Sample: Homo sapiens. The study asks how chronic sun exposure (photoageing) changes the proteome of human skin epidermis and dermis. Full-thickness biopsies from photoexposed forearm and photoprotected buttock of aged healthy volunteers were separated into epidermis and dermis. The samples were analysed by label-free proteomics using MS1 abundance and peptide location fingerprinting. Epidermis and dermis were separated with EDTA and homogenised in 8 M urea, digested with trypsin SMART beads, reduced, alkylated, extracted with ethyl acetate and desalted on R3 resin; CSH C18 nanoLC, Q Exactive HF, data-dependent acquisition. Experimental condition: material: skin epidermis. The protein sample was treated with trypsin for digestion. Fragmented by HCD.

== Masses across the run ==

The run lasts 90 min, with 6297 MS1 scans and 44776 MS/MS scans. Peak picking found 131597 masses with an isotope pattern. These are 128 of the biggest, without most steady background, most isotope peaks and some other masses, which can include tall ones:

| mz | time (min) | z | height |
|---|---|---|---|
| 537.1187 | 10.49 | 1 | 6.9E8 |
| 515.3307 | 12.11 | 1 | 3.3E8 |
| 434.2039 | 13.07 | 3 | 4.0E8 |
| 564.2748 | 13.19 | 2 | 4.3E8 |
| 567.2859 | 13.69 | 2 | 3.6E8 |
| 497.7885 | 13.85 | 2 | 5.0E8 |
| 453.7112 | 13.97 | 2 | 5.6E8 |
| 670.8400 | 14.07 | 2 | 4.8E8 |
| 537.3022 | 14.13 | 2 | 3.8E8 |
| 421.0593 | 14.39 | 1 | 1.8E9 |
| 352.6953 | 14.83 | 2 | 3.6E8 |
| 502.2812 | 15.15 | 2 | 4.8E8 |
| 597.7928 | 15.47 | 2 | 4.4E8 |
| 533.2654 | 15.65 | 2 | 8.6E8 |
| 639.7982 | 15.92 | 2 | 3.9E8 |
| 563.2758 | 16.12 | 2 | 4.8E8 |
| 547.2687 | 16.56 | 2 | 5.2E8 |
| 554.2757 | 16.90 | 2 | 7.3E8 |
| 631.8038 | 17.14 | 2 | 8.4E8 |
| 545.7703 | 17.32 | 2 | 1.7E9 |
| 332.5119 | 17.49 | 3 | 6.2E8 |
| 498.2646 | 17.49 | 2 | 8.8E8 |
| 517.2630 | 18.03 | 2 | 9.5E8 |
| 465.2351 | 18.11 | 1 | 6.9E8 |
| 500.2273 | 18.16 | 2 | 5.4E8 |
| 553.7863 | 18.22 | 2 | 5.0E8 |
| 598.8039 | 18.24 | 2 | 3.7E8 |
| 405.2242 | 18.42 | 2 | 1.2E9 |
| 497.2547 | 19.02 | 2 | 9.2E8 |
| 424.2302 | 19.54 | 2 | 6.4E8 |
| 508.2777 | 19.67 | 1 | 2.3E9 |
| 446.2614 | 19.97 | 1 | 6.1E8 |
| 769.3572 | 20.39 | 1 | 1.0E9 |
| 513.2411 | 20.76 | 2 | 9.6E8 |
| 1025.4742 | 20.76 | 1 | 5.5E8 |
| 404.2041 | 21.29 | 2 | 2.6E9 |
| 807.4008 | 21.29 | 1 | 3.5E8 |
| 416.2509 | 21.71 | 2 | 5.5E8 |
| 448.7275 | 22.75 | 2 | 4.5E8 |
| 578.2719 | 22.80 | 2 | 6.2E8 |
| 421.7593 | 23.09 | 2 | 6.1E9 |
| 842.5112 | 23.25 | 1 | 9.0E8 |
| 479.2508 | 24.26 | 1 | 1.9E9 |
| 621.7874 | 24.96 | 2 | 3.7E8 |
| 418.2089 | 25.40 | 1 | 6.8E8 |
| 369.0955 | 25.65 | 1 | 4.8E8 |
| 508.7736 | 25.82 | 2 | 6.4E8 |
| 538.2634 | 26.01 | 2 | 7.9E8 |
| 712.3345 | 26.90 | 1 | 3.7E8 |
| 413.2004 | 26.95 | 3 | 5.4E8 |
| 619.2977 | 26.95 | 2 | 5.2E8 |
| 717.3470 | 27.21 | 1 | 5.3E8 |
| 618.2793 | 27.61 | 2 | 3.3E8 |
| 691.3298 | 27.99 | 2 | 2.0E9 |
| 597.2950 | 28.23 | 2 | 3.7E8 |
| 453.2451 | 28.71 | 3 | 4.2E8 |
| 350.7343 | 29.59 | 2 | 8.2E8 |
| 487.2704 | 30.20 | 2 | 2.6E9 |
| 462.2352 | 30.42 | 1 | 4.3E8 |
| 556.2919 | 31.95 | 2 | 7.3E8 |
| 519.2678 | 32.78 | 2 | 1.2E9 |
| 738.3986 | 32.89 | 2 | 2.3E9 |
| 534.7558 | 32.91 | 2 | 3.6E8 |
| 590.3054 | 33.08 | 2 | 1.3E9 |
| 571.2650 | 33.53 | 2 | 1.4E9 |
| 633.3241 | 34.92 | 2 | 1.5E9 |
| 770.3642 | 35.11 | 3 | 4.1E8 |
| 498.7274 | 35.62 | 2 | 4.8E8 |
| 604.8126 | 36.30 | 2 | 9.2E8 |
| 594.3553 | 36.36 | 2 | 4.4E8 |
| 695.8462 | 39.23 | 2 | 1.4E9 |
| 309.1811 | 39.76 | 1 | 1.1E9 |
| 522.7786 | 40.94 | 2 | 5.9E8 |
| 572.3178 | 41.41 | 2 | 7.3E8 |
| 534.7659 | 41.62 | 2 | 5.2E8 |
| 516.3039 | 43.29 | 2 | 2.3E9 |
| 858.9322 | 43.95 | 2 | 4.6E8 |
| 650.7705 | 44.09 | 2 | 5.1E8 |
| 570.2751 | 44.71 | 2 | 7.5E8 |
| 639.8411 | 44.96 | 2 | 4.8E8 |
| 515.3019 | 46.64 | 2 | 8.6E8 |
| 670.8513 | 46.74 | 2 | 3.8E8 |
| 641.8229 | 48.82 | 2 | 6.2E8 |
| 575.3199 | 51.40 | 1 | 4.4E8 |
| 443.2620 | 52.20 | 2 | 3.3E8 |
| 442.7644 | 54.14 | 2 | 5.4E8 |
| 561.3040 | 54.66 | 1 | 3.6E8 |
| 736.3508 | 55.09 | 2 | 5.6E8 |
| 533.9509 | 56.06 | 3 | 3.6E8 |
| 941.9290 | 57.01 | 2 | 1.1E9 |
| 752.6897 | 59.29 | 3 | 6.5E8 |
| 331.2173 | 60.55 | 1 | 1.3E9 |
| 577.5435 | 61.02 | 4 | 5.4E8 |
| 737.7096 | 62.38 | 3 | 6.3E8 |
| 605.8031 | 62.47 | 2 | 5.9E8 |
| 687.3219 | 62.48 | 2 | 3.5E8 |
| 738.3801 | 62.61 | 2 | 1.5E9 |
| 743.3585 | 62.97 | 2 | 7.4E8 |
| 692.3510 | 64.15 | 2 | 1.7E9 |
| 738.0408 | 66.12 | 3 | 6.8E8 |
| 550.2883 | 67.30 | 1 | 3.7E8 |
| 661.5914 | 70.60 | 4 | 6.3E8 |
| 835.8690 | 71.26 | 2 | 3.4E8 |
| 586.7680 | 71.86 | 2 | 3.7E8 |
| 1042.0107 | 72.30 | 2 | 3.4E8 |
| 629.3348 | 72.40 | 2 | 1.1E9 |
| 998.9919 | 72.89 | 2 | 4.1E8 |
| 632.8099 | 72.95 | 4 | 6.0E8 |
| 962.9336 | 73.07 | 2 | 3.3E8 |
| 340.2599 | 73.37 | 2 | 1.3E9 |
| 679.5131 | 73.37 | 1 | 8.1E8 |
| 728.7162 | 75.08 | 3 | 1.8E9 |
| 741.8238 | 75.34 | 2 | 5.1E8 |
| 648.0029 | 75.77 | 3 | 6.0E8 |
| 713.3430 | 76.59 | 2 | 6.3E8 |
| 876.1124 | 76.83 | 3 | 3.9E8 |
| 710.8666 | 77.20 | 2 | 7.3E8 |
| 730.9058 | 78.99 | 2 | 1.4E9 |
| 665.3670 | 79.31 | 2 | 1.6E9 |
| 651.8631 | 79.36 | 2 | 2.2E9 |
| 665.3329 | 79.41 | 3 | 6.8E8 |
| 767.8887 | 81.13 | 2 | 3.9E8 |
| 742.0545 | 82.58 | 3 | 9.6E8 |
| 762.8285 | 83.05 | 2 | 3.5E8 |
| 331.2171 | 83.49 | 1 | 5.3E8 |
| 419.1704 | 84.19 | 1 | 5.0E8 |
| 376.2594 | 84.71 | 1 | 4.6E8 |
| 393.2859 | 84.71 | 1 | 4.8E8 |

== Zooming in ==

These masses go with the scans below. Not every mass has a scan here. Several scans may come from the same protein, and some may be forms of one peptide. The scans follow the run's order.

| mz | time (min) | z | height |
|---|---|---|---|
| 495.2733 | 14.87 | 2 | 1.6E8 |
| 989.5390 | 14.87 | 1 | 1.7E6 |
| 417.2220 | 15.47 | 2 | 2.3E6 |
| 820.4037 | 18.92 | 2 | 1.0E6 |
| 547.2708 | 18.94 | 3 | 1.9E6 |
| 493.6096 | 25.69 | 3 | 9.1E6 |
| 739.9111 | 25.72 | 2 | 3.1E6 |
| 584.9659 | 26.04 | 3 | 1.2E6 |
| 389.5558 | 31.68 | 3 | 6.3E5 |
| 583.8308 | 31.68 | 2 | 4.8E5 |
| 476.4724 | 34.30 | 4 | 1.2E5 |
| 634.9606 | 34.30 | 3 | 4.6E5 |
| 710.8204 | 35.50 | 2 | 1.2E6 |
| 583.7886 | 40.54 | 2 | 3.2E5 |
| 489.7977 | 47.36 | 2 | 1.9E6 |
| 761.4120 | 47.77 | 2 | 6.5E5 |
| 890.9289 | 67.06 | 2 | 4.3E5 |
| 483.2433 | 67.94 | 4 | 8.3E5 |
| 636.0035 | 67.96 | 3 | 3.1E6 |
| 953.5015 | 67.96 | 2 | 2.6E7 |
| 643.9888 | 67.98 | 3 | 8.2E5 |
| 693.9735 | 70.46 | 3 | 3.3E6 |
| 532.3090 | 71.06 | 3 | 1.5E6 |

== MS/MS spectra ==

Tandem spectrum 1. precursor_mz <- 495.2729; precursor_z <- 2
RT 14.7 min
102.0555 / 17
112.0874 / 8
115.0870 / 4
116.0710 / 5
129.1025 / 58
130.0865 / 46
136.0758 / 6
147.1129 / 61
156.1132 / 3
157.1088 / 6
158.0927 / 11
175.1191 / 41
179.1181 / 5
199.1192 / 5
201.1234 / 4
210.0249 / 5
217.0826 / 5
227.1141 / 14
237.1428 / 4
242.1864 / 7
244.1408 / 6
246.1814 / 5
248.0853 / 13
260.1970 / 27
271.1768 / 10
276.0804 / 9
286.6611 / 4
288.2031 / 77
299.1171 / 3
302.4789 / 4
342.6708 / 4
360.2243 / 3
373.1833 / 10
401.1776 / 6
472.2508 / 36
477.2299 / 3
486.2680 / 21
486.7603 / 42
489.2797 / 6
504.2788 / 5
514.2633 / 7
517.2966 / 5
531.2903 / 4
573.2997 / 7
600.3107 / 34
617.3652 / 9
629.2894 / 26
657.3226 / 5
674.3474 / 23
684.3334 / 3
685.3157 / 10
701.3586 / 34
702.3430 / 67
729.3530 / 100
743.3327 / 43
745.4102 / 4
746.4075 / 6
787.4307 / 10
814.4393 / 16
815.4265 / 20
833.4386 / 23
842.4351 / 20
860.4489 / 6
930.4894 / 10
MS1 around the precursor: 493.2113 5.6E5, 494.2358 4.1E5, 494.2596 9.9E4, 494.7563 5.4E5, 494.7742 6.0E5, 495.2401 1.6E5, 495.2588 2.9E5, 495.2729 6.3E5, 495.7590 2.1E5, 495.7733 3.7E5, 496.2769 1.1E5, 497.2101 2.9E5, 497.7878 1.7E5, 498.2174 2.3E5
Proposed peptide: RSEVTELR
Posterior probability: 0.99
Other contenders: none
Protein: Keratin, type I cytoskeletal 16 (KRT16, P08779) (or a close relative)
What each peak is: 288.2031: y2 | 702.3430: b6 | 486.7603: precursor-NH3²⁺ | 175.1191: y1 | 472.2508: b4 | 674.3474: a6 | 833.4386: y7 | 486.2680: precursor-H2O²⁺ | 815.4265: b7 | 102.0555: imm E | 227.1141: b2-NH3 | 158.0927: y1-NH3 | 271.1768: y2-NH3 | 373.1833: b3 | 787.4307: a7 | 685.3157: b6-NH3 | 617.3652: y5 | 112.0874: imm R-NH3 | 573.2997: b5 | 746.4075: y6 | 157.1088: y1-H2O | 244.1408: b2 | 342.6708: b6-H2O²⁺ | 684.3334: b6-H2O

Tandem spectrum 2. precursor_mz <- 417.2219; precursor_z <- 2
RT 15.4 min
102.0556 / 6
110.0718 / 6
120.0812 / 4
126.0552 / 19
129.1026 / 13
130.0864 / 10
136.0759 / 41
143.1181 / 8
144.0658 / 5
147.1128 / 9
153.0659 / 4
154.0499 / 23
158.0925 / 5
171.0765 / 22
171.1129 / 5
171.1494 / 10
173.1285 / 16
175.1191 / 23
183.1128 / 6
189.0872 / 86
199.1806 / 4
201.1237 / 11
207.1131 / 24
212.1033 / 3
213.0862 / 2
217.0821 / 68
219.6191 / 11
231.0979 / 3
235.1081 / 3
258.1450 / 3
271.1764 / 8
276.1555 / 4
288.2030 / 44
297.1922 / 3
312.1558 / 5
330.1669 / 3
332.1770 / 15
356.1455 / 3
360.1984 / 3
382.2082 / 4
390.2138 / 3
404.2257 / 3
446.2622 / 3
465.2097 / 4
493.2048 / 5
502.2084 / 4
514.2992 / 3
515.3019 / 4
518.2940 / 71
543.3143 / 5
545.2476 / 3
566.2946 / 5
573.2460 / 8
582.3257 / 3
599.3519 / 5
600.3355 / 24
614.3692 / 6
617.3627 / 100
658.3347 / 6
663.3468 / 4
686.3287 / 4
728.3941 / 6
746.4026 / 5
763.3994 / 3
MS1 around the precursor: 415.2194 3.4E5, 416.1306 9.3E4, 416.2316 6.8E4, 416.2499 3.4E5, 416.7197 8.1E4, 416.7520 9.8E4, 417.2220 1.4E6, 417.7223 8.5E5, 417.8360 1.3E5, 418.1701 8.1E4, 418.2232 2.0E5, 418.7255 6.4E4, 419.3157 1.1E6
Relative to scan 1, the neutral mass is about 156.10 Da lighter. The peaks in common include that scan's y1, y2, y5 and y6. Shifted by that mass: scan 1's b3 to 217.0821 (b2 here).
Proposed peptide: SEVTELR
Posterior probability: 0.80
Other contenders: SEITDLR (prob. 0.10); SEISELR (prob. 0.05)
Protein: Keratin, type I cytoskeletal 16 (KRT16, P08779) (or a close relative), if the peptide is right
What each peak is for the first candidate: 617.3627: y5 | 189.0872: a2 | 518.2940: y4 | 217.0821: b2 | 288.2030: y2 | 600.3355: y5-NH3 | 175.1191: y1 | 173.1285: int(VT-CO) | 201.1237: int(VT) | 271.1764: y2-NH3 | 183.1128: int(VT-H2O) | 102.0556: imm E | 728.3941: y6-H2O | 746.4026: y6 | 158.0925: y1-NH3 | 599.3519: y5-H2O | 312.1558: int(EVT-H2O) | 231.0979: int(TE) | 330.1669: int(EVT) | 213.0862: int(TE-H2O)

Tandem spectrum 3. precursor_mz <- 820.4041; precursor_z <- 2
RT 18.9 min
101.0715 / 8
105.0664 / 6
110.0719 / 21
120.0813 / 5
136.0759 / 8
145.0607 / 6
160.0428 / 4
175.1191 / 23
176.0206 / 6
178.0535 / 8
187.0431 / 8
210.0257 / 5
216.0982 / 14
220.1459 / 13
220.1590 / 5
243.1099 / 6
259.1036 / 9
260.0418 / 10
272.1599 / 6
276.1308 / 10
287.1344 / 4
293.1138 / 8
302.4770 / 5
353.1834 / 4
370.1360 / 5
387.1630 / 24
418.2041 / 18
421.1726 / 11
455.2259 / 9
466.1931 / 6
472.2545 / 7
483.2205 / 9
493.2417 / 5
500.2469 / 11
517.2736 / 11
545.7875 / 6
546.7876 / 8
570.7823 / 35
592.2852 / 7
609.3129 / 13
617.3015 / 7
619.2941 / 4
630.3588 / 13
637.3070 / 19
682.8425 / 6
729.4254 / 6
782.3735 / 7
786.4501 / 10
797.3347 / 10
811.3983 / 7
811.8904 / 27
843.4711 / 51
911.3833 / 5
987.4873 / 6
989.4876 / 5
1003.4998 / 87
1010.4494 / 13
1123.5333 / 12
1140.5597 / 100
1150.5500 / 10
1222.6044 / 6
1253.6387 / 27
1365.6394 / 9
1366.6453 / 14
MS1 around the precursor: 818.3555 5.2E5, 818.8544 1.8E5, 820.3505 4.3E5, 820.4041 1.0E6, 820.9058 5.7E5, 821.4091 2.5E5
Proposed peptide: SGNQLHC(cam)GGVLVNER
Posterior probability: 0.99
Other contenders: none
Protein: Kallikrein-7 (KLK7, P49862)
What each peak is: 1140.5597: y10 | 1003.4998: y9 | 843.4711: y8 | 570.7823: y10²⁺ | 811.8904: precursor-NH3²⁺ | 1253.6387: y11 | 387.1630: b4 | 175.1191: y1 | 110.0719: imm H | 637.3070: b6 | 418.2041: y3 | 609.3129: a6 | 1010.4494: b10 | 630.3588: y5 | 1123.5333: b11 | 500.2469: b5 | 517.2736: y4 | 786.4501: y7 | 797.3347: b7 | 259.1036: b3 | 483.2205: b5-NH3 | 101.0715: imm Q | 811.3983: precursor-H2O²⁺ | 472.2545: a5 | 729.4254: y6 | 682.8425: y12-NH3²⁺ | 145.0607: b2 | 1222.6044: b12 | 243.1099: int(NQ) | 911.3833: b9 | 370.1360: b4-NH3 | 619.2941: b6-H2O | 287.1344: y2-NH3

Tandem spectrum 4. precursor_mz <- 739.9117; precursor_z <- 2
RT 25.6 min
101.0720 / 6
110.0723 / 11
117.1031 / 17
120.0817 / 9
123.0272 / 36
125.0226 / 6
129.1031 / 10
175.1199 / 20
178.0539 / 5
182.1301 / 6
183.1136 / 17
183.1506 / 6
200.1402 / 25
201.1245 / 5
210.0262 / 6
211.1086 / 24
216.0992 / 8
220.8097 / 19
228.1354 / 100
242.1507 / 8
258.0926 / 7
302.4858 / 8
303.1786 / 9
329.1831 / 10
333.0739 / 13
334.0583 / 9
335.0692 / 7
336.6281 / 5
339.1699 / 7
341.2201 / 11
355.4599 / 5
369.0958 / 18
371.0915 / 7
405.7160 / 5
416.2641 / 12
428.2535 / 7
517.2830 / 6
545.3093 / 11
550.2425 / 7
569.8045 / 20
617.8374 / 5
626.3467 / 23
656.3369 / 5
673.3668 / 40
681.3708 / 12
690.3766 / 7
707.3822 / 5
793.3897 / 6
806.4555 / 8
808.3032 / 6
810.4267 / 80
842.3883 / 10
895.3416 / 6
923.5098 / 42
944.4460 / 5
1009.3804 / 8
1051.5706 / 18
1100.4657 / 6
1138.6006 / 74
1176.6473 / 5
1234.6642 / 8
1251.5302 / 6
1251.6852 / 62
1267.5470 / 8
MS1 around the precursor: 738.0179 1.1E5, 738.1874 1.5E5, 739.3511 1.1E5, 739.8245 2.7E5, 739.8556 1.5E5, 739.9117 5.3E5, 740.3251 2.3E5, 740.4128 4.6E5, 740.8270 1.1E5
Proposed peptide: VQISQLHQEIQR
Posterior probability: 0.99
Other contenders: none
Protein: Keratin, type II cytoskeletal 78 (KRT78, Q8N1N4) (or a close relative)
What each peak is: 228.1354: b2 | 810.4267: y6 | 1138.6006: y9 | 1251.6852: y10 | 923.5098: y7 | 673.3668: y5 | 200.1402: a2 | 211.1086: b2-NH3 | 626.3467: y10²⁺ | 569.8045: y9²⁺ | 175.1199: y1 | 1051.5706: y8 | 183.1136: int(IS-H2O) | 681.3708: y11-H2O²⁺ | 416.2641: y3 | 110.0723: imm H | 545.3093: y4 | 341.2201: b3 | 329.1831: int(QIS) | 303.1786: y2 | 806.4555: b7 | 242.1507: int(QI) | 1234.6642: y10-NH3 | 216.0992: int(SQ) | 690.3766: y11²⁺ | 428.2535: b4 | 517.2830: y8-H2O²⁺ | 101.0720: imm Q | 1176.6473: b10 | 656.3369: y5-NH3 | 617.8374: y10-NH3²⁺ | 405.7160: y6²⁺ | 201.1245: int(IS)

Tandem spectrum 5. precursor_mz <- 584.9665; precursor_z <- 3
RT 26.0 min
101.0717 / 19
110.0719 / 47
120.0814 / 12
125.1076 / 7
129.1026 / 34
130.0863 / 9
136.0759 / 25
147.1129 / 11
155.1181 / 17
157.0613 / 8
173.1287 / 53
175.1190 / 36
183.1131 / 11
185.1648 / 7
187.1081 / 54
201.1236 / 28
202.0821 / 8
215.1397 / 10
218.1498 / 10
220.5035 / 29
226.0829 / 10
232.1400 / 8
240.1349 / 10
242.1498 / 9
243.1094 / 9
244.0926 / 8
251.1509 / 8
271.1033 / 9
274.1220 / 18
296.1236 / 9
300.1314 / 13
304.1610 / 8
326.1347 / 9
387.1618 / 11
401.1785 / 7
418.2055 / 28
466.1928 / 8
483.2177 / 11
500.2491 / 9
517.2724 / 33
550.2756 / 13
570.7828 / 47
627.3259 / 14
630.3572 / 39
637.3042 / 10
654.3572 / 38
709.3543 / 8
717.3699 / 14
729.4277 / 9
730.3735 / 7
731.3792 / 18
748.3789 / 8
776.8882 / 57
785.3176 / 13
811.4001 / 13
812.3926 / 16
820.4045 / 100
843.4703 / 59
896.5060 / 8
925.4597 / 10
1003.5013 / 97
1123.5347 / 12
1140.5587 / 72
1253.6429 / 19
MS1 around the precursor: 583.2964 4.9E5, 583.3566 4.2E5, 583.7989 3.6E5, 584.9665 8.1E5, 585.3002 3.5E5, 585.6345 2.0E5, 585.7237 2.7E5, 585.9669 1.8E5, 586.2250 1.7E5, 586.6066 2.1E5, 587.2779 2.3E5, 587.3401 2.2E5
Against scan 3, this peptide measures about 113.08 Da heavier. Recurring here: that scan's y4, y5, y6, y8, y9, y10, y10²⁺ and y11. Moved by the same mass: that scan's b4 to 500.2491 (b5 here), b10 to 1123.5347 (b11 here).
Proposed peptide: LSGNQLHC(cam)GGVLVNER
Posterior probability: 0.99
Other contenders: none
Protein: Kallikrein-7 (KLK7, P49862)
What each peak is: 820.4045: y15²⁺ | 1003.5013: y9 | 1140.5587: y10 | 843.4703: y8 | 776.8882: y14²⁺ | 173.1287: a2 | 570.7828: y10²⁺ | 110.0719: imm H | 630.3572: y5 | 175.1190: y1 | 517.2724: y4 | 201.1236: b2 | 418.2055: y3 | 1253.6429: y11 | 101.0717: imm Q | 627.3259: y11²⁺ | 300.1314: int(GNQ) | 811.4001: y15-H2O²⁺ | 1123.5347: b11 | 183.1131: b2-H2O | 387.1618: int(SGNQ) | 483.2177: b5-NH3 | 240.1349: b3-H2O | 226.0829: int(NE-H2O) | 500.2491: b5 | 243.1094: int(NQ) | 242.1498: int(QL) | 729.4277: y6 | 748.3789: y13²⁺ | 251.1509: int(LH) | 244.0926: int(NE) | 304.1610: y2 | 401.1785: y3-NH3

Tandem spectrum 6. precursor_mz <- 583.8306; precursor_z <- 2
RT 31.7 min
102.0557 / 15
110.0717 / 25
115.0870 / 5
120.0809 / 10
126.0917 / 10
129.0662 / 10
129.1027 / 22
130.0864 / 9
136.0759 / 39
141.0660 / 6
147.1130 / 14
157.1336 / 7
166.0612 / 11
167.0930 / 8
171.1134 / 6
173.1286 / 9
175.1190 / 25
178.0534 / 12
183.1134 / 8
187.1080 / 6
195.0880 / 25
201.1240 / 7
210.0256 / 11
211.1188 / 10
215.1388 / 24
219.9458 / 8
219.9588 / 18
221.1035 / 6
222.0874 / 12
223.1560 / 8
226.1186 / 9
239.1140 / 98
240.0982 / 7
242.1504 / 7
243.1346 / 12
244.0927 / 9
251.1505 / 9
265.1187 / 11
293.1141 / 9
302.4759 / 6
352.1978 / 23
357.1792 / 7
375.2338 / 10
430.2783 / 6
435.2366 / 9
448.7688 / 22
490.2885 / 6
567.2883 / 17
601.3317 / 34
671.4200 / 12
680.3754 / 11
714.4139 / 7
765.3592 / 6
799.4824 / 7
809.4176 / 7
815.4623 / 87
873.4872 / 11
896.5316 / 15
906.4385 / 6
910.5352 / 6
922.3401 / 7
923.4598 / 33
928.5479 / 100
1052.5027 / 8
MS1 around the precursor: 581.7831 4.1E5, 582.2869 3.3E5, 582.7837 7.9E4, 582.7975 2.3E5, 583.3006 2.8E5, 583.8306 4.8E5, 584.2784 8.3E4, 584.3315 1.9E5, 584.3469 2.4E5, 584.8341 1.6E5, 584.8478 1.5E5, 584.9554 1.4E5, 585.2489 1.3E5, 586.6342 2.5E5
Proposed peptide: THITIPESLR
Posterior probability: 0.99
Other contenders: none
Protein: Toll-interacting protein (TOLLIP, Q9H0E2)
What each peak is: 928.5479: y8 | 239.1140: b2 | 815.4623: y7 | 601.3317: y5 | 110.0717: imm H | 175.1190: y1 | 215.1388: int(IT) | 352.1978: b3 | 102.0557: imm E | 375.2338: y3 | 211.1188: a2 | 435.2366: b4-H2O | 173.1286: int(SL-CO) | 251.1505: int(HI) | 223.1560: int(HI-CO) | 183.1134: int(SL-H2O) | 714.4139: y6 | 201.1240: int(SL) | 221.1035: b2-H2O | 910.5352: y8-H2O

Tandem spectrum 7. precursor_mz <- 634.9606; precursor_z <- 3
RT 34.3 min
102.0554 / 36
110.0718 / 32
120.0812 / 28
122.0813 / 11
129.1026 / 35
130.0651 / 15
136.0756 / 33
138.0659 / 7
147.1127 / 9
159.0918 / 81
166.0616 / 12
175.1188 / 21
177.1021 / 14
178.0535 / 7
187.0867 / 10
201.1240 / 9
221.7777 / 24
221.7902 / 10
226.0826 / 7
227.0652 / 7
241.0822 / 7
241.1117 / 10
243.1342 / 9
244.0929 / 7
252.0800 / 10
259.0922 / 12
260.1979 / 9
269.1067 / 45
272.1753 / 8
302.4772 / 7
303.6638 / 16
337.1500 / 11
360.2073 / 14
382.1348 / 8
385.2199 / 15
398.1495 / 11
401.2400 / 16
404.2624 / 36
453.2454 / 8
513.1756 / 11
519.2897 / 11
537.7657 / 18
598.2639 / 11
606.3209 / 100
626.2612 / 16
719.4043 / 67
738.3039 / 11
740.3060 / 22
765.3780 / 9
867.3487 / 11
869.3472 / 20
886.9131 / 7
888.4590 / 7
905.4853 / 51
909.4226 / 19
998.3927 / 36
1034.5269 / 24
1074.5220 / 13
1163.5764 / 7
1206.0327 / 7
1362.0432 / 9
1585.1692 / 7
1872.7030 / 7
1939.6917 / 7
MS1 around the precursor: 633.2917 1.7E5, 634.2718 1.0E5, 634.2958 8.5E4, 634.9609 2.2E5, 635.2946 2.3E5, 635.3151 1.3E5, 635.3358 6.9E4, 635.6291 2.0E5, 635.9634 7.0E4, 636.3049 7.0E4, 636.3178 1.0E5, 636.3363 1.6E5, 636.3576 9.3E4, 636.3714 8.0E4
Proposed peptide: MHEDINEEWISDKTR
Posterior probability: 0.99
Other contenders: none
Protein: NADH-ubiquinone oxidoreductase 75 kDa subunit, mitochondrial (NDUFS1, P28331)
What each peak is: 606.3209: y5 | 159.0918: imm W | 719.4043: y6 | 905.4853: y7 | 269.1067: b2 | 998.3927: b8 | 404.2624: y3 | 102.0554: imm E | 110.0718: imm H | 1034.5269: y8 | 740.3060: b6 | 175.1188: y1 | 869.3472: b7 | 303.6638: y5²⁺ | 626.2612: b5 | 360.2073: y6²⁺ | 259.0922: int(EE) | 513.1756: b4 | 519.2897: y4 | 398.1495: b3 | 598.2639: a5 | 241.1117: a2 | 201.1240: int(IS) | 453.2454: y7²⁺ | 382.1348: int(HED) | 1163.5764: y9 | 226.0826: int(NE-H2O) | 888.4590: y7-NH3 | 244.0929: int(NE) | 241.0822: int(EE-H2O)

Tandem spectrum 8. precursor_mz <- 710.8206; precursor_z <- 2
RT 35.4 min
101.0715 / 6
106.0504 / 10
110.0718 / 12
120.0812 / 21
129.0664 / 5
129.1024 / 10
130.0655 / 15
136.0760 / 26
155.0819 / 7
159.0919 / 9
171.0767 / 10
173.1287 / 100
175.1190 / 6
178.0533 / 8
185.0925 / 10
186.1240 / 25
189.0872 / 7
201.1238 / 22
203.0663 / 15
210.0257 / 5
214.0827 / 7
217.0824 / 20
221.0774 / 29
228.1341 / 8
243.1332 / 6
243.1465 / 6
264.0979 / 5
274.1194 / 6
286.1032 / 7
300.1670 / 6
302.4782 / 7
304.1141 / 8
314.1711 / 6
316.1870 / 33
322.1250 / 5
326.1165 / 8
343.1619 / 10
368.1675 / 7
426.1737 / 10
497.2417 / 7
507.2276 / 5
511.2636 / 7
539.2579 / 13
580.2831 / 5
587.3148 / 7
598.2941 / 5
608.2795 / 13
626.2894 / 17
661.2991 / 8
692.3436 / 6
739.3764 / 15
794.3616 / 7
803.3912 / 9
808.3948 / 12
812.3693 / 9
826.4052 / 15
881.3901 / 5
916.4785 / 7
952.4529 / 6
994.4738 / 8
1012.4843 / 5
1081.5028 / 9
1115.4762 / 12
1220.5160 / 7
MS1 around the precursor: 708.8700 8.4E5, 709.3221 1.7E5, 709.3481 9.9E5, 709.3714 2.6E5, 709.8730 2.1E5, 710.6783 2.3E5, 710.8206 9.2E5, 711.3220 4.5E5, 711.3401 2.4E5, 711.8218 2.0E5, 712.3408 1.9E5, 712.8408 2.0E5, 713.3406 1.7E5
Proposed peptide: SISNSHLSWSTDS
Posterior probability: 0.99
Other contenders: none
Protein: Filaggrin-2 (FLG2, Q5D862)
What each peak is: 173.1287: a2 | 221.0774: y2 | 201.1238: b2 | 217.0824: int(TD) | 626.2894: b6 | 203.0663: y2-H2O | 739.3764: b7 | 826.4052: b8 | 608.2795: b6-H2O | 110.0718: imm H | 1115.4762: y10-H2O | 808.3948: b8-H2O | 106.0504: y1 | 426.1737: int(SNSH) | 171.0767: int(ST-H2O) | 159.0919: imm W | 1081.5028: b10-H2O | 994.4738: b9-H2O | 304.1141: y3-H2O | 1220.5160: y11 | 189.0872: int(ST) | 274.1194: int(SW) | 1012.4843: b9 | 322.1250: y3 | 598.2941: a6

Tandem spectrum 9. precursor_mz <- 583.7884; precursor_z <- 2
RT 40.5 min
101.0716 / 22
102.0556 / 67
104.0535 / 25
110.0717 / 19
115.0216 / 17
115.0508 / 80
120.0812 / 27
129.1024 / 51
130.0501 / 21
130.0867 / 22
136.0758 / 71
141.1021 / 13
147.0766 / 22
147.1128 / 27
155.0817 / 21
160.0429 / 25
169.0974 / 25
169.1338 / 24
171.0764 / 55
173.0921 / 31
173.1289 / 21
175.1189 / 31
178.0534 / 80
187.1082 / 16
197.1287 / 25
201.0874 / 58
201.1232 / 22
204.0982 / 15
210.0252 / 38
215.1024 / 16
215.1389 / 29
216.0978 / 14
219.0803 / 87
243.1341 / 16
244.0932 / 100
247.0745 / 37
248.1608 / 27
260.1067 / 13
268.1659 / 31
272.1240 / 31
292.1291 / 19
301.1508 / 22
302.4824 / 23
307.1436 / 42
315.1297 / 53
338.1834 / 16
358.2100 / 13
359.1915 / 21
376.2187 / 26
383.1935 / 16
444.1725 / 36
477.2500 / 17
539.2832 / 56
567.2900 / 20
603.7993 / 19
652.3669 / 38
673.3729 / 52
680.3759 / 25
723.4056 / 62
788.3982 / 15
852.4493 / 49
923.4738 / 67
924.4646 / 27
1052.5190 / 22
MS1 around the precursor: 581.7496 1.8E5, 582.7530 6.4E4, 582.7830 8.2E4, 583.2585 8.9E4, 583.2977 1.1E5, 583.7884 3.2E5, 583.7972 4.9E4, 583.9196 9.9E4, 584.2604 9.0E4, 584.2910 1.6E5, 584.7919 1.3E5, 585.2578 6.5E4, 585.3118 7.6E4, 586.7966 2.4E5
Proposed peptide: (carb)-AEAEALYQTK
Posterior probability: 0.90
Other contenders: none
Protein: Keratin, type II cytoskeletal 78 (KRT78, Q8N1N4) (or a close relative)
What each peak is: 244.0932: b2 | 115.0508: b1 | 136.0758: imm Y | 102.0556: imm E | 723.4056: y6 | 539.2832: y4 | 315.1297: b3 | 129.1024: y1-H2O | 852.4493: y7 | 652.3669: y5 | 444.1725: b4 | 272.1240: int(AEA) | 248.1608: y2 | 147.1128: y1 | 376.2187: y3 | 101.0716: imm Q | 130.0867: y1-NH3 | 1052.5190: y9 | 359.1915: y3-NH3 | 216.0978: a2 | 358.2100: y3-H2O

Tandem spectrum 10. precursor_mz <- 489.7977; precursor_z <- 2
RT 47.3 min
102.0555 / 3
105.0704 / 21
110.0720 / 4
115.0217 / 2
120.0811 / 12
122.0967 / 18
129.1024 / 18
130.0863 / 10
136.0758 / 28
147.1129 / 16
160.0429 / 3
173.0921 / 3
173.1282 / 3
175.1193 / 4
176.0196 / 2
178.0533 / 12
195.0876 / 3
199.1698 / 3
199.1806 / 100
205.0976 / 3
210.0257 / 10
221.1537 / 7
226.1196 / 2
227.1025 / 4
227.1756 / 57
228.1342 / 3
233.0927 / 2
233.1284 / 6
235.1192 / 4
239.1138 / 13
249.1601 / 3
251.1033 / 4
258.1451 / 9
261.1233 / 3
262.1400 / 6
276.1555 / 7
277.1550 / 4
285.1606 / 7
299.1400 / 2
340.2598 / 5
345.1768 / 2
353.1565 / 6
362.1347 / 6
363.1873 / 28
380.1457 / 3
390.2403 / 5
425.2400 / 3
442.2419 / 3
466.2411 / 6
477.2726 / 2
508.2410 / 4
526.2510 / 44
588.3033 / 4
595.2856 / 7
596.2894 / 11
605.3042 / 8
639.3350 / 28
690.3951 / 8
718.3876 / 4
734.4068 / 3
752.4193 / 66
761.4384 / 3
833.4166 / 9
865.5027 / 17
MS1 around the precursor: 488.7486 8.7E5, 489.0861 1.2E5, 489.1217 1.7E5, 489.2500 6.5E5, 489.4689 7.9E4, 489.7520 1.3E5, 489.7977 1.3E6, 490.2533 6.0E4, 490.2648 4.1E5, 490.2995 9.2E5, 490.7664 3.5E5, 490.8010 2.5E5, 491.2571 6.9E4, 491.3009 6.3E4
Proposed peptide: LLLIYSEK
Posterior probability: 0.99
Other contenders: none
Protein: Serpin A12 (SERPINA12, Q8IW75)
What each peak is: 199.1806: a2 | 752.4193: y6 | 227.1756: b2 | 526.2510: y4 | 363.1873: y3 | 136.0758: imm Y | 639.3350: y5 | 129.1024: y1-H2O | 865.5027: y7 | 147.1129: y1 | 130.0863: y1-NH3 | 258.1451: y2-H2O | 276.1555: y2 | 362.1347: int(YSE-H2O) | 340.2598: b3 | 390.2403: int(LIY) | 251.1033: int(YS) | 277.1550: int(IY) | 508.2410: y4-H2O | 734.4068: y6-H2O | 249.1601: int(IY-CO) | 380.1457: int(YSE) | 102.0555: imm E | 233.0927: int(YS-H2O) | 477.2726: int(LIYS) | 345.1768: y3-H2O

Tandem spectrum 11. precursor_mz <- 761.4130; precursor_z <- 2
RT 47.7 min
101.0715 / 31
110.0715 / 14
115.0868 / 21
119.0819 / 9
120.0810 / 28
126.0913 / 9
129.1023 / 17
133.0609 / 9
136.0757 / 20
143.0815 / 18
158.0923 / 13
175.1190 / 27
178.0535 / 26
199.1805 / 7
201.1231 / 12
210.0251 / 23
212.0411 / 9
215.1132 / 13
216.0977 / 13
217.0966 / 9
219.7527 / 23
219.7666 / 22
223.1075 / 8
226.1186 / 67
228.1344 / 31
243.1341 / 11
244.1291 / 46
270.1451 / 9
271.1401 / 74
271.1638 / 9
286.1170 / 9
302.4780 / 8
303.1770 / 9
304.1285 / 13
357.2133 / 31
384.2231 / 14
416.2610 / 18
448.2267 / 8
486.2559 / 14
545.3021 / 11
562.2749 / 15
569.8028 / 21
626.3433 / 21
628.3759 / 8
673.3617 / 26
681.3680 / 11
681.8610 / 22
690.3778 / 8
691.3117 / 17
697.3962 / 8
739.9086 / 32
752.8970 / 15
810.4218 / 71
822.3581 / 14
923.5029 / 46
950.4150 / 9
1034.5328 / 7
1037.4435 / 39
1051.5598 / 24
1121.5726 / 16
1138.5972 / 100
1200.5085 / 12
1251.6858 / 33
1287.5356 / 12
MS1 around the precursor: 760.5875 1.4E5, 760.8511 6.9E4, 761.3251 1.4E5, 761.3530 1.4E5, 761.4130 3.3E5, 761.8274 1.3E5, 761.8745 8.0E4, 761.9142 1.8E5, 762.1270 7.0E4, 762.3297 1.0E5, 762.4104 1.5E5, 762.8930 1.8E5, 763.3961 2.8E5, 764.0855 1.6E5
Compared with scan 4, this peptide measures about 43.00 Da heavier. Shared peaks include that scan's y6, y7, y8, y9, y9²⁺, y10, y10²⁺ and y11²⁺. Shifted by that mass: scan 4's b2 to 271.1401, b3 to 384.2231.
Proposed peptide: (carb)-VQISQLHQEIQR
Posterior probability: 0.90
Other contenders: none
Protein: Keratin, type II cytoskeletal 78 (KRT78, Q8N1N4) (or a close relative)
What each peak is: 1138.5972: y9 | 271.1401: b2 | 810.4218: y6 | 923.5029: y7 | 1251.6858: y10 | 101.0715: imm Q | 175.1190: y1 | 673.3617: y5 | 1051.5598: y8 | 681.8610: y11-NH3²⁺ | 115.0868: a1 | 626.3433: y10²⁺ | 569.8028: y9²⁺ | 143.0815: b1 | 416.2610: y3 | 1121.5726: y9-NH3 | 752.8970: precursor-NH3²⁺ | 384.2231: b3 | 110.0715: imm H | 158.0923: y1-NH3 | 216.0977: int(SQ) | 201.1231: int(IS) | 243.1341: int(EI) | 681.3680: y11-H2O²⁺ | 545.3021: y4 | 303.1770: y2 | 690.3778: y11²⁺ | 1034.5328: y8-NH3

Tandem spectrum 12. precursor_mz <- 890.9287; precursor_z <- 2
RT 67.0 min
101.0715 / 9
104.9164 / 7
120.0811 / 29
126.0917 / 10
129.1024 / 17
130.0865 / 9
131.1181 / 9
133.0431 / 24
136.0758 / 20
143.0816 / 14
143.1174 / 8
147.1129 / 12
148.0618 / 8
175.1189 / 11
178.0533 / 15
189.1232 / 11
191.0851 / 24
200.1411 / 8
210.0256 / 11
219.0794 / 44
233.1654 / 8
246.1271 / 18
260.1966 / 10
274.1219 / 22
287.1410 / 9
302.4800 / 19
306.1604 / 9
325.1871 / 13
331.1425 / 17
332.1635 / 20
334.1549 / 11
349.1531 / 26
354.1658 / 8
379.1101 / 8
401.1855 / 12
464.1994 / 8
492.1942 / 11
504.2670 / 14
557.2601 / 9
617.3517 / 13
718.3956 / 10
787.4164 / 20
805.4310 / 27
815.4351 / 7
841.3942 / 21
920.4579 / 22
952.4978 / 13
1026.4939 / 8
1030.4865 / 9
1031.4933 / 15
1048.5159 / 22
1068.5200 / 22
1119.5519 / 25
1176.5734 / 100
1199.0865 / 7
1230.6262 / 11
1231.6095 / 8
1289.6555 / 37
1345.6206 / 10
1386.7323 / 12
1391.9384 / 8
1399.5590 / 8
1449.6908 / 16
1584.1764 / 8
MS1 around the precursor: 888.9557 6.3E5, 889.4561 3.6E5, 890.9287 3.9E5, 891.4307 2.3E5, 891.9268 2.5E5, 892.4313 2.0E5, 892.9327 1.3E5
Proposed peptide: SMLC(cam)LGAQDSTLDEIK
Posterior probability: 0.99
Other contenders: none
Protein: Serpin A12 (SERPINA12, Q8IW75)
What each peak is: 1176.5734: y11 | 219.0794: b2 | 1289.6555: y12 | 805.4310: y7 | 1119.5519: y10 | 191.0851: a2 | 133.0431: imm C(cam) | 274.1219: int(LC(cam)) | 920.4579: y8 | 1048.5159: y9 | 332.1635: b3 | 787.4164: y7-H2O | 246.1271: int(LC(cam)-CO) | 129.1024: y1-H2O | 331.1425: int(C(cam)LG) | 1449.6908: y13 | 1031.4933: y9-NH3 | 504.2670: y4 | 617.3517: y5 | 147.1129: y1 | 492.1942: b4 | 718.3956: y6 | 260.1966: y2 | 101.0715: imm Q | 130.0865: y1-NH3 | 464.1994: a4

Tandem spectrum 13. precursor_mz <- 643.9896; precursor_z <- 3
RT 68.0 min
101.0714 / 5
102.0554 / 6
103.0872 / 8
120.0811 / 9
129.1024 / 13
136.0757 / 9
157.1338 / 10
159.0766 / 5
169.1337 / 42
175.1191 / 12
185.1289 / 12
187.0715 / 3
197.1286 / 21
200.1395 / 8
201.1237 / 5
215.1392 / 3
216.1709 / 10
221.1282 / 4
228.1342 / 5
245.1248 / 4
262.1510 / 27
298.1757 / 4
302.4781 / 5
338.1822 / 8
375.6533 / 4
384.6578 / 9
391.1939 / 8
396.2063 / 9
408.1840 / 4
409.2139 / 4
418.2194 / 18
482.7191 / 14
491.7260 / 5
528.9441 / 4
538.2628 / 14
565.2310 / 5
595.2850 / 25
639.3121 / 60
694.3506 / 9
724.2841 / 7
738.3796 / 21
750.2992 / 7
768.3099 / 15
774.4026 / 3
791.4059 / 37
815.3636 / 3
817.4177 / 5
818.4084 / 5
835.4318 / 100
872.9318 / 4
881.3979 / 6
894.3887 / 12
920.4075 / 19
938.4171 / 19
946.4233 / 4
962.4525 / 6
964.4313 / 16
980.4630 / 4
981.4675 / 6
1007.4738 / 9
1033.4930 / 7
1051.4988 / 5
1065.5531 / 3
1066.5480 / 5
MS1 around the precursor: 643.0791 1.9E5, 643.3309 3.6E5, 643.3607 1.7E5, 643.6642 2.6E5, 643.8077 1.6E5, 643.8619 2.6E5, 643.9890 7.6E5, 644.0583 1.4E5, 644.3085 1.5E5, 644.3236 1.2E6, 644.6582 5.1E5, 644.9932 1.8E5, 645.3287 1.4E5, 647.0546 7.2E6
Proposed peptide: LATQSNEITIPVTFESR, carrying an aluminium ion in place of three protons (+23.958 Da) at an undetermined site
Posterior probability: 0.90
Other contenders: none
Protein: Heat shock protein beta-1 (HSPB1, P04792)
What each peak is: 835.4318: y7 | 639.3121: y5 | 169.1337: int(PV-CO) | 262.1510: y2 | 738.3796: y6 | 197.1286: int(PV) | 418.2194: y7²⁺ | 964.4313: b9-H2O | 768.3099: b7 | 538.2628: y4 | 175.1191: y1 | 185.1289: b2 | 157.1338: a2 | 120.0811: imm F | 391.1939: y3 | 750.2992: b7-H2O | 881.3979: b8 | 102.0554: imm E | 817.4177: y7-H2O | 818.4084: y7-NH3 | 101.0714: imm Q | 201.1237: int(VT) | 409.2139: y7-H2O²⁺ | 298.1757: int(PVT) | 245.1248: y2-NH3 | 215.1392: int(IT)

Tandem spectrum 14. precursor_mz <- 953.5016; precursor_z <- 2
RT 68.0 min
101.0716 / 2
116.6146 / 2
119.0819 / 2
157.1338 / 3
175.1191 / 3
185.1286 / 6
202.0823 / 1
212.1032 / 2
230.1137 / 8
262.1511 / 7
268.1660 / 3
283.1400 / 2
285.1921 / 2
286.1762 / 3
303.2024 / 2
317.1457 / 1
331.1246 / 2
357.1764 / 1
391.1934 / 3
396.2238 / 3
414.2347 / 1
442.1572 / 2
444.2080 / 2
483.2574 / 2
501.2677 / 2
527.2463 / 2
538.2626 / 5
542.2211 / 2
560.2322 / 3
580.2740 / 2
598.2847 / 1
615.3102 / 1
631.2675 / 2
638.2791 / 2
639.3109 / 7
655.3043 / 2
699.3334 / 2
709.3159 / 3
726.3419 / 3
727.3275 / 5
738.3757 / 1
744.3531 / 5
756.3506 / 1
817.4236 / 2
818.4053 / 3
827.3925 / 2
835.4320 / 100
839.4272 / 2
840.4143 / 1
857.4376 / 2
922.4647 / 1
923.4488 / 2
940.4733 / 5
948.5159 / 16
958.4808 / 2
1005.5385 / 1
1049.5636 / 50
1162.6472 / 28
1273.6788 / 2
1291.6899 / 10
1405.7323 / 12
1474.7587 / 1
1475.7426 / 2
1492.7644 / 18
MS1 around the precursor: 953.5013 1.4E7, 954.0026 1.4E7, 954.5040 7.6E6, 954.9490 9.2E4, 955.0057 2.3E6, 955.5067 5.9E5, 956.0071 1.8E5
Against scan 13, the neutral mass is about 23.96 Da lighter. Recurring here: scan 13's b2, y1, y2, y3, y4, y5, y6 and y7. Moved by the same mass: that scan's b7 to 744.3531, b8 to 857.4376.
Proposed peptide: LATQSNEITIPVTFESR
Posterior probability: 0.99
Other contenders: none
Protein: Heat shock protein beta-1 (HSPB1, P04792)
What each peak is: 835.4320: y7 | 1049.5636: y9 | 1162.6472: y10 | 1492.7644: y13 | 948.5159: y8 | 1405.7323: y12 | 1291.6899: y11 | 230.1137: int(TQ) | 262.1511: y2 | 639.3109: y5 | 185.1286: b2 | 940.4733: b9-H2O | 744.3531: b7 | 727.3275: b7-NH3 | 538.2626: y4 | 726.3419: b7-H2O | 818.4053: y7-NH3 | 396.2238: b4-H2O | 391.1934: y3 | 286.1762: b3 | 157.1338: a2 | 175.1191: y1 | 268.1660: b3-H2O | 331.1246: int(SNE) | 101.0716: imm Q | 817.4236: y7-H2O | 212.1032: int(TQ-H2O) | 444.2080: int(SNEI) | 501.2677: b5 | 958.4808: b9 | 857.4376: b8 | 839.4272: b8-H2O | 483.2574: b5-H2O | 1475.7426: y13-NH3 | 1273.6788: y11-H2O | 414.2347: b4 | 615.3102: b6 | 598.2847: b6-NH3 | 317.1457: int(TQS) | 202.0823: int(SN) | 840.4143: b8-NH3 | 357.1764: int(NEI) | 738.3757: y6 | 1474.7587: y13-H2O

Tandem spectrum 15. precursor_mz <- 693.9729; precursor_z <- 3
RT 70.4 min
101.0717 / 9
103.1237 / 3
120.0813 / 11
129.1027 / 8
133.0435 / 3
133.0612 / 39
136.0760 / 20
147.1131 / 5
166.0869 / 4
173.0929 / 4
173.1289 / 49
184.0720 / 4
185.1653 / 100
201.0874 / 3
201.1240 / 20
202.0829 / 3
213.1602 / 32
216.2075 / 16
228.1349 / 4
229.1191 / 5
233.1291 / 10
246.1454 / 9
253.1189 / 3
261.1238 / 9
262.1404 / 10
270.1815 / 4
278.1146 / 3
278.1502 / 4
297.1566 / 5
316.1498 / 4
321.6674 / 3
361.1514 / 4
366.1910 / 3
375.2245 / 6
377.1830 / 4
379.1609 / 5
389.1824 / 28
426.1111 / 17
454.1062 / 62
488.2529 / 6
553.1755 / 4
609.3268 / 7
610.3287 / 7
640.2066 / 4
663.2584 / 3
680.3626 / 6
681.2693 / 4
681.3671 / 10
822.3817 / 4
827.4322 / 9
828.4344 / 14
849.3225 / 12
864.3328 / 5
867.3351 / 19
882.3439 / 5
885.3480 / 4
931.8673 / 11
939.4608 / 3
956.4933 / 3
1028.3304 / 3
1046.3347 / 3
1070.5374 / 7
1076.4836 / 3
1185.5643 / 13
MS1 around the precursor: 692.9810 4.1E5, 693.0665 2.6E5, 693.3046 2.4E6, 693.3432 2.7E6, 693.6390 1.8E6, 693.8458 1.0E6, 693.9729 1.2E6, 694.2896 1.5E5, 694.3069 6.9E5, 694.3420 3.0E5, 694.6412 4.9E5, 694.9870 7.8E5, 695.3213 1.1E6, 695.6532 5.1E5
Proposed peptide: unidentified

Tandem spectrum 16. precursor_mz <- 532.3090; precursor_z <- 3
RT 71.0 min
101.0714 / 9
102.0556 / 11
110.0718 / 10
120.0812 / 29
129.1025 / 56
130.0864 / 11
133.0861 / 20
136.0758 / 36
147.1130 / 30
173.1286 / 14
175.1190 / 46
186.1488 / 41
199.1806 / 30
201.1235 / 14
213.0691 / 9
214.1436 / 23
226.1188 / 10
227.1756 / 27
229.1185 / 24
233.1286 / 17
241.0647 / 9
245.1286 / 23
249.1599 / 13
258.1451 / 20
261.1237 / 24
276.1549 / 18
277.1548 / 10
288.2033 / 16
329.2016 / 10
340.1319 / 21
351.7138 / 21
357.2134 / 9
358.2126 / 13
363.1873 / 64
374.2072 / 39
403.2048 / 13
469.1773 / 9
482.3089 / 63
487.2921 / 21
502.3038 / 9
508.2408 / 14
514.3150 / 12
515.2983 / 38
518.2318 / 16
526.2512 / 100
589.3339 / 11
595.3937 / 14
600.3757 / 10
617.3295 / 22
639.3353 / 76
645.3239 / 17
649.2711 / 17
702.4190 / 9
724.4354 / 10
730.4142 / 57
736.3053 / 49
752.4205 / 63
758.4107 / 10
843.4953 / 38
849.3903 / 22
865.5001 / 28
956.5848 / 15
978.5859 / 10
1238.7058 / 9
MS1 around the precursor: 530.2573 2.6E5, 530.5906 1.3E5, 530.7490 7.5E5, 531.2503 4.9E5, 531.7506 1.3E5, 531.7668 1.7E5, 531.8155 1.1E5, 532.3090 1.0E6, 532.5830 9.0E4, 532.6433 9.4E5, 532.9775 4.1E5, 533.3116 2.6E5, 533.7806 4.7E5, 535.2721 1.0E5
Relative to scan 10, the neutral mass is about 616.32 Da heavier. Recurring here: scan 10's y1, y2, y3, y4, y5, y6 and y7. Moved by the same mass: scan 10's b2 to 843.4953 (b7 here), b3 to 956.5848 (b8 here).
Proposed peptide: IDKPYLLLIYSEK
Posterior probability: 0.99
Other contenders: none
Protein: Serpin A12 (SERPINA12, Q8IW75)
What each peak is: 526.2512: y4 | 639.3353: y5 | 363.1873: y3 | 752.4205: y6 | 730.4142: b6 | 129.1025: y1-H2O | 374.2072: int(PYL) | 843.4953: b7 | 136.0758: imm Y | 147.1130: y1 | 199.1806: int(LL-CO) | 865.5001: y7 | 227.1756: int(LL) | 261.1237: int(PY) | 229.1185: b2 | 617.3295: b5 | 487.2921: int(PYLL) | 258.1451: y2-H2O | 276.1549: y2 | 233.1286: int(PY-CO) | 956.5848: b8 | 201.1235: a2 | 508.2408: y4-H2O | 249.1599: int(YL-CO) | 130.0864: y1-NH3 | 102.0556: imm E | 589.3339: a5 | 600.3757: int(PYLLL) | 978.5859: y8 | 277.1548: int(YL) | 1238.7058: y10 | 357.2134: b3 | 502.3038: int(KPYL) | 702.4190: a6

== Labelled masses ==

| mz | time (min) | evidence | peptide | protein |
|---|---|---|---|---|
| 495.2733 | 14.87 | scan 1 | RSEVTELR | KRT16 (or a close relative) |
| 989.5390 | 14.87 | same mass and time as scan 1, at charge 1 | RSEVTELR | KRT16 (or a close relative) |
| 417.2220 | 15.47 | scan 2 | SEVTELR (uncertain) | KRT16 (or a close relative), if the peptide is right |
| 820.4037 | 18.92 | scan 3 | SGNQLHC(cam)GGVLVNER | KLK7 |
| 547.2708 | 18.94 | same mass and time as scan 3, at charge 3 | SGNQLHC(cam)GGVLVNER | KLK7 |
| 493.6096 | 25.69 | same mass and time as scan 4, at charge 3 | VQISQLHQEIQR | KRT78 (or a close relative) |
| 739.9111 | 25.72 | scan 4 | VQISQLHQEIQR | KRT78 (or a close relative) |
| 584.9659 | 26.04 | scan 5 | LSGNQLHC(cam)GGVLVNER | KLK7 |
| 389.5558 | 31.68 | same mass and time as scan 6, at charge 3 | THITIPESLR | TOLLIP |
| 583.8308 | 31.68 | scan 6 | THITIPESLR | TOLLIP |
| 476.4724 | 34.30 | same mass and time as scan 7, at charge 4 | MHEDINEEWISDKTR | NDUFS1 |
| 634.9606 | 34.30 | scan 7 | MHEDINEEWISDKTR | NDUFS1 |
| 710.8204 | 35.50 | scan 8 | SISNSHLSWSTDS | FLG2 |
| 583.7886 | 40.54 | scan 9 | (carb)-AEAEALYQTK | KRT78 (or a close relative) |
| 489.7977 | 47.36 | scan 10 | LLLIYSEK | SERPINA12 |
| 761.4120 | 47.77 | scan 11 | (carb)-VQISQLHQEIQR | KRT78 (or a close relative) |
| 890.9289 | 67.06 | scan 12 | SMLC(cam)LGAQDSTLDEIK | SERPINA12 |
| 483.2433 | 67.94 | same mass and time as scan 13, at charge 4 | LATQSNEITIPVTFESR and an aluminium ion in place of three protons (+23.958 Da), position not fixed by the fragments | HSPB1 |
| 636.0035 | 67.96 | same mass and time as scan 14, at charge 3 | LATQSNEITIPVTFESR | HSPB1 |
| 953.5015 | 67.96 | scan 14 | LATQSNEITIPVTFESR | HSPB1 |
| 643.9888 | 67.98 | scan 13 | LATQSNEITIPVTFESR + an aluminium ion in place of three protons (+23.958 Da) (site open) | HSPB1 |
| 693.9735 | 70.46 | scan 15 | no label | - |
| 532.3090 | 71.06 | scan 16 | IDKPYLLLIYSEK | SERPINA12 |

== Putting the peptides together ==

- Scans 3 and 5: 2 peptides of Kallikrein-7 (KLK7, P49862). These scans cover residues 48-63 of its 253 residues.
- Scans 4, 9 and 11: 2 peptides of Keratin, type II cytoskeletal 78 (KRT78, Q8N1N4). These scans cover residues 298-307 and 327-338 of its 520 residues. 1 of the peptides could also come from a close relative.
- Scans 10, 12 and 16: 3 peptides of Serpin A12 (SERPINA12, Q8IW75). These scans cover residues 84-99 and 386-398 of its 414 residues.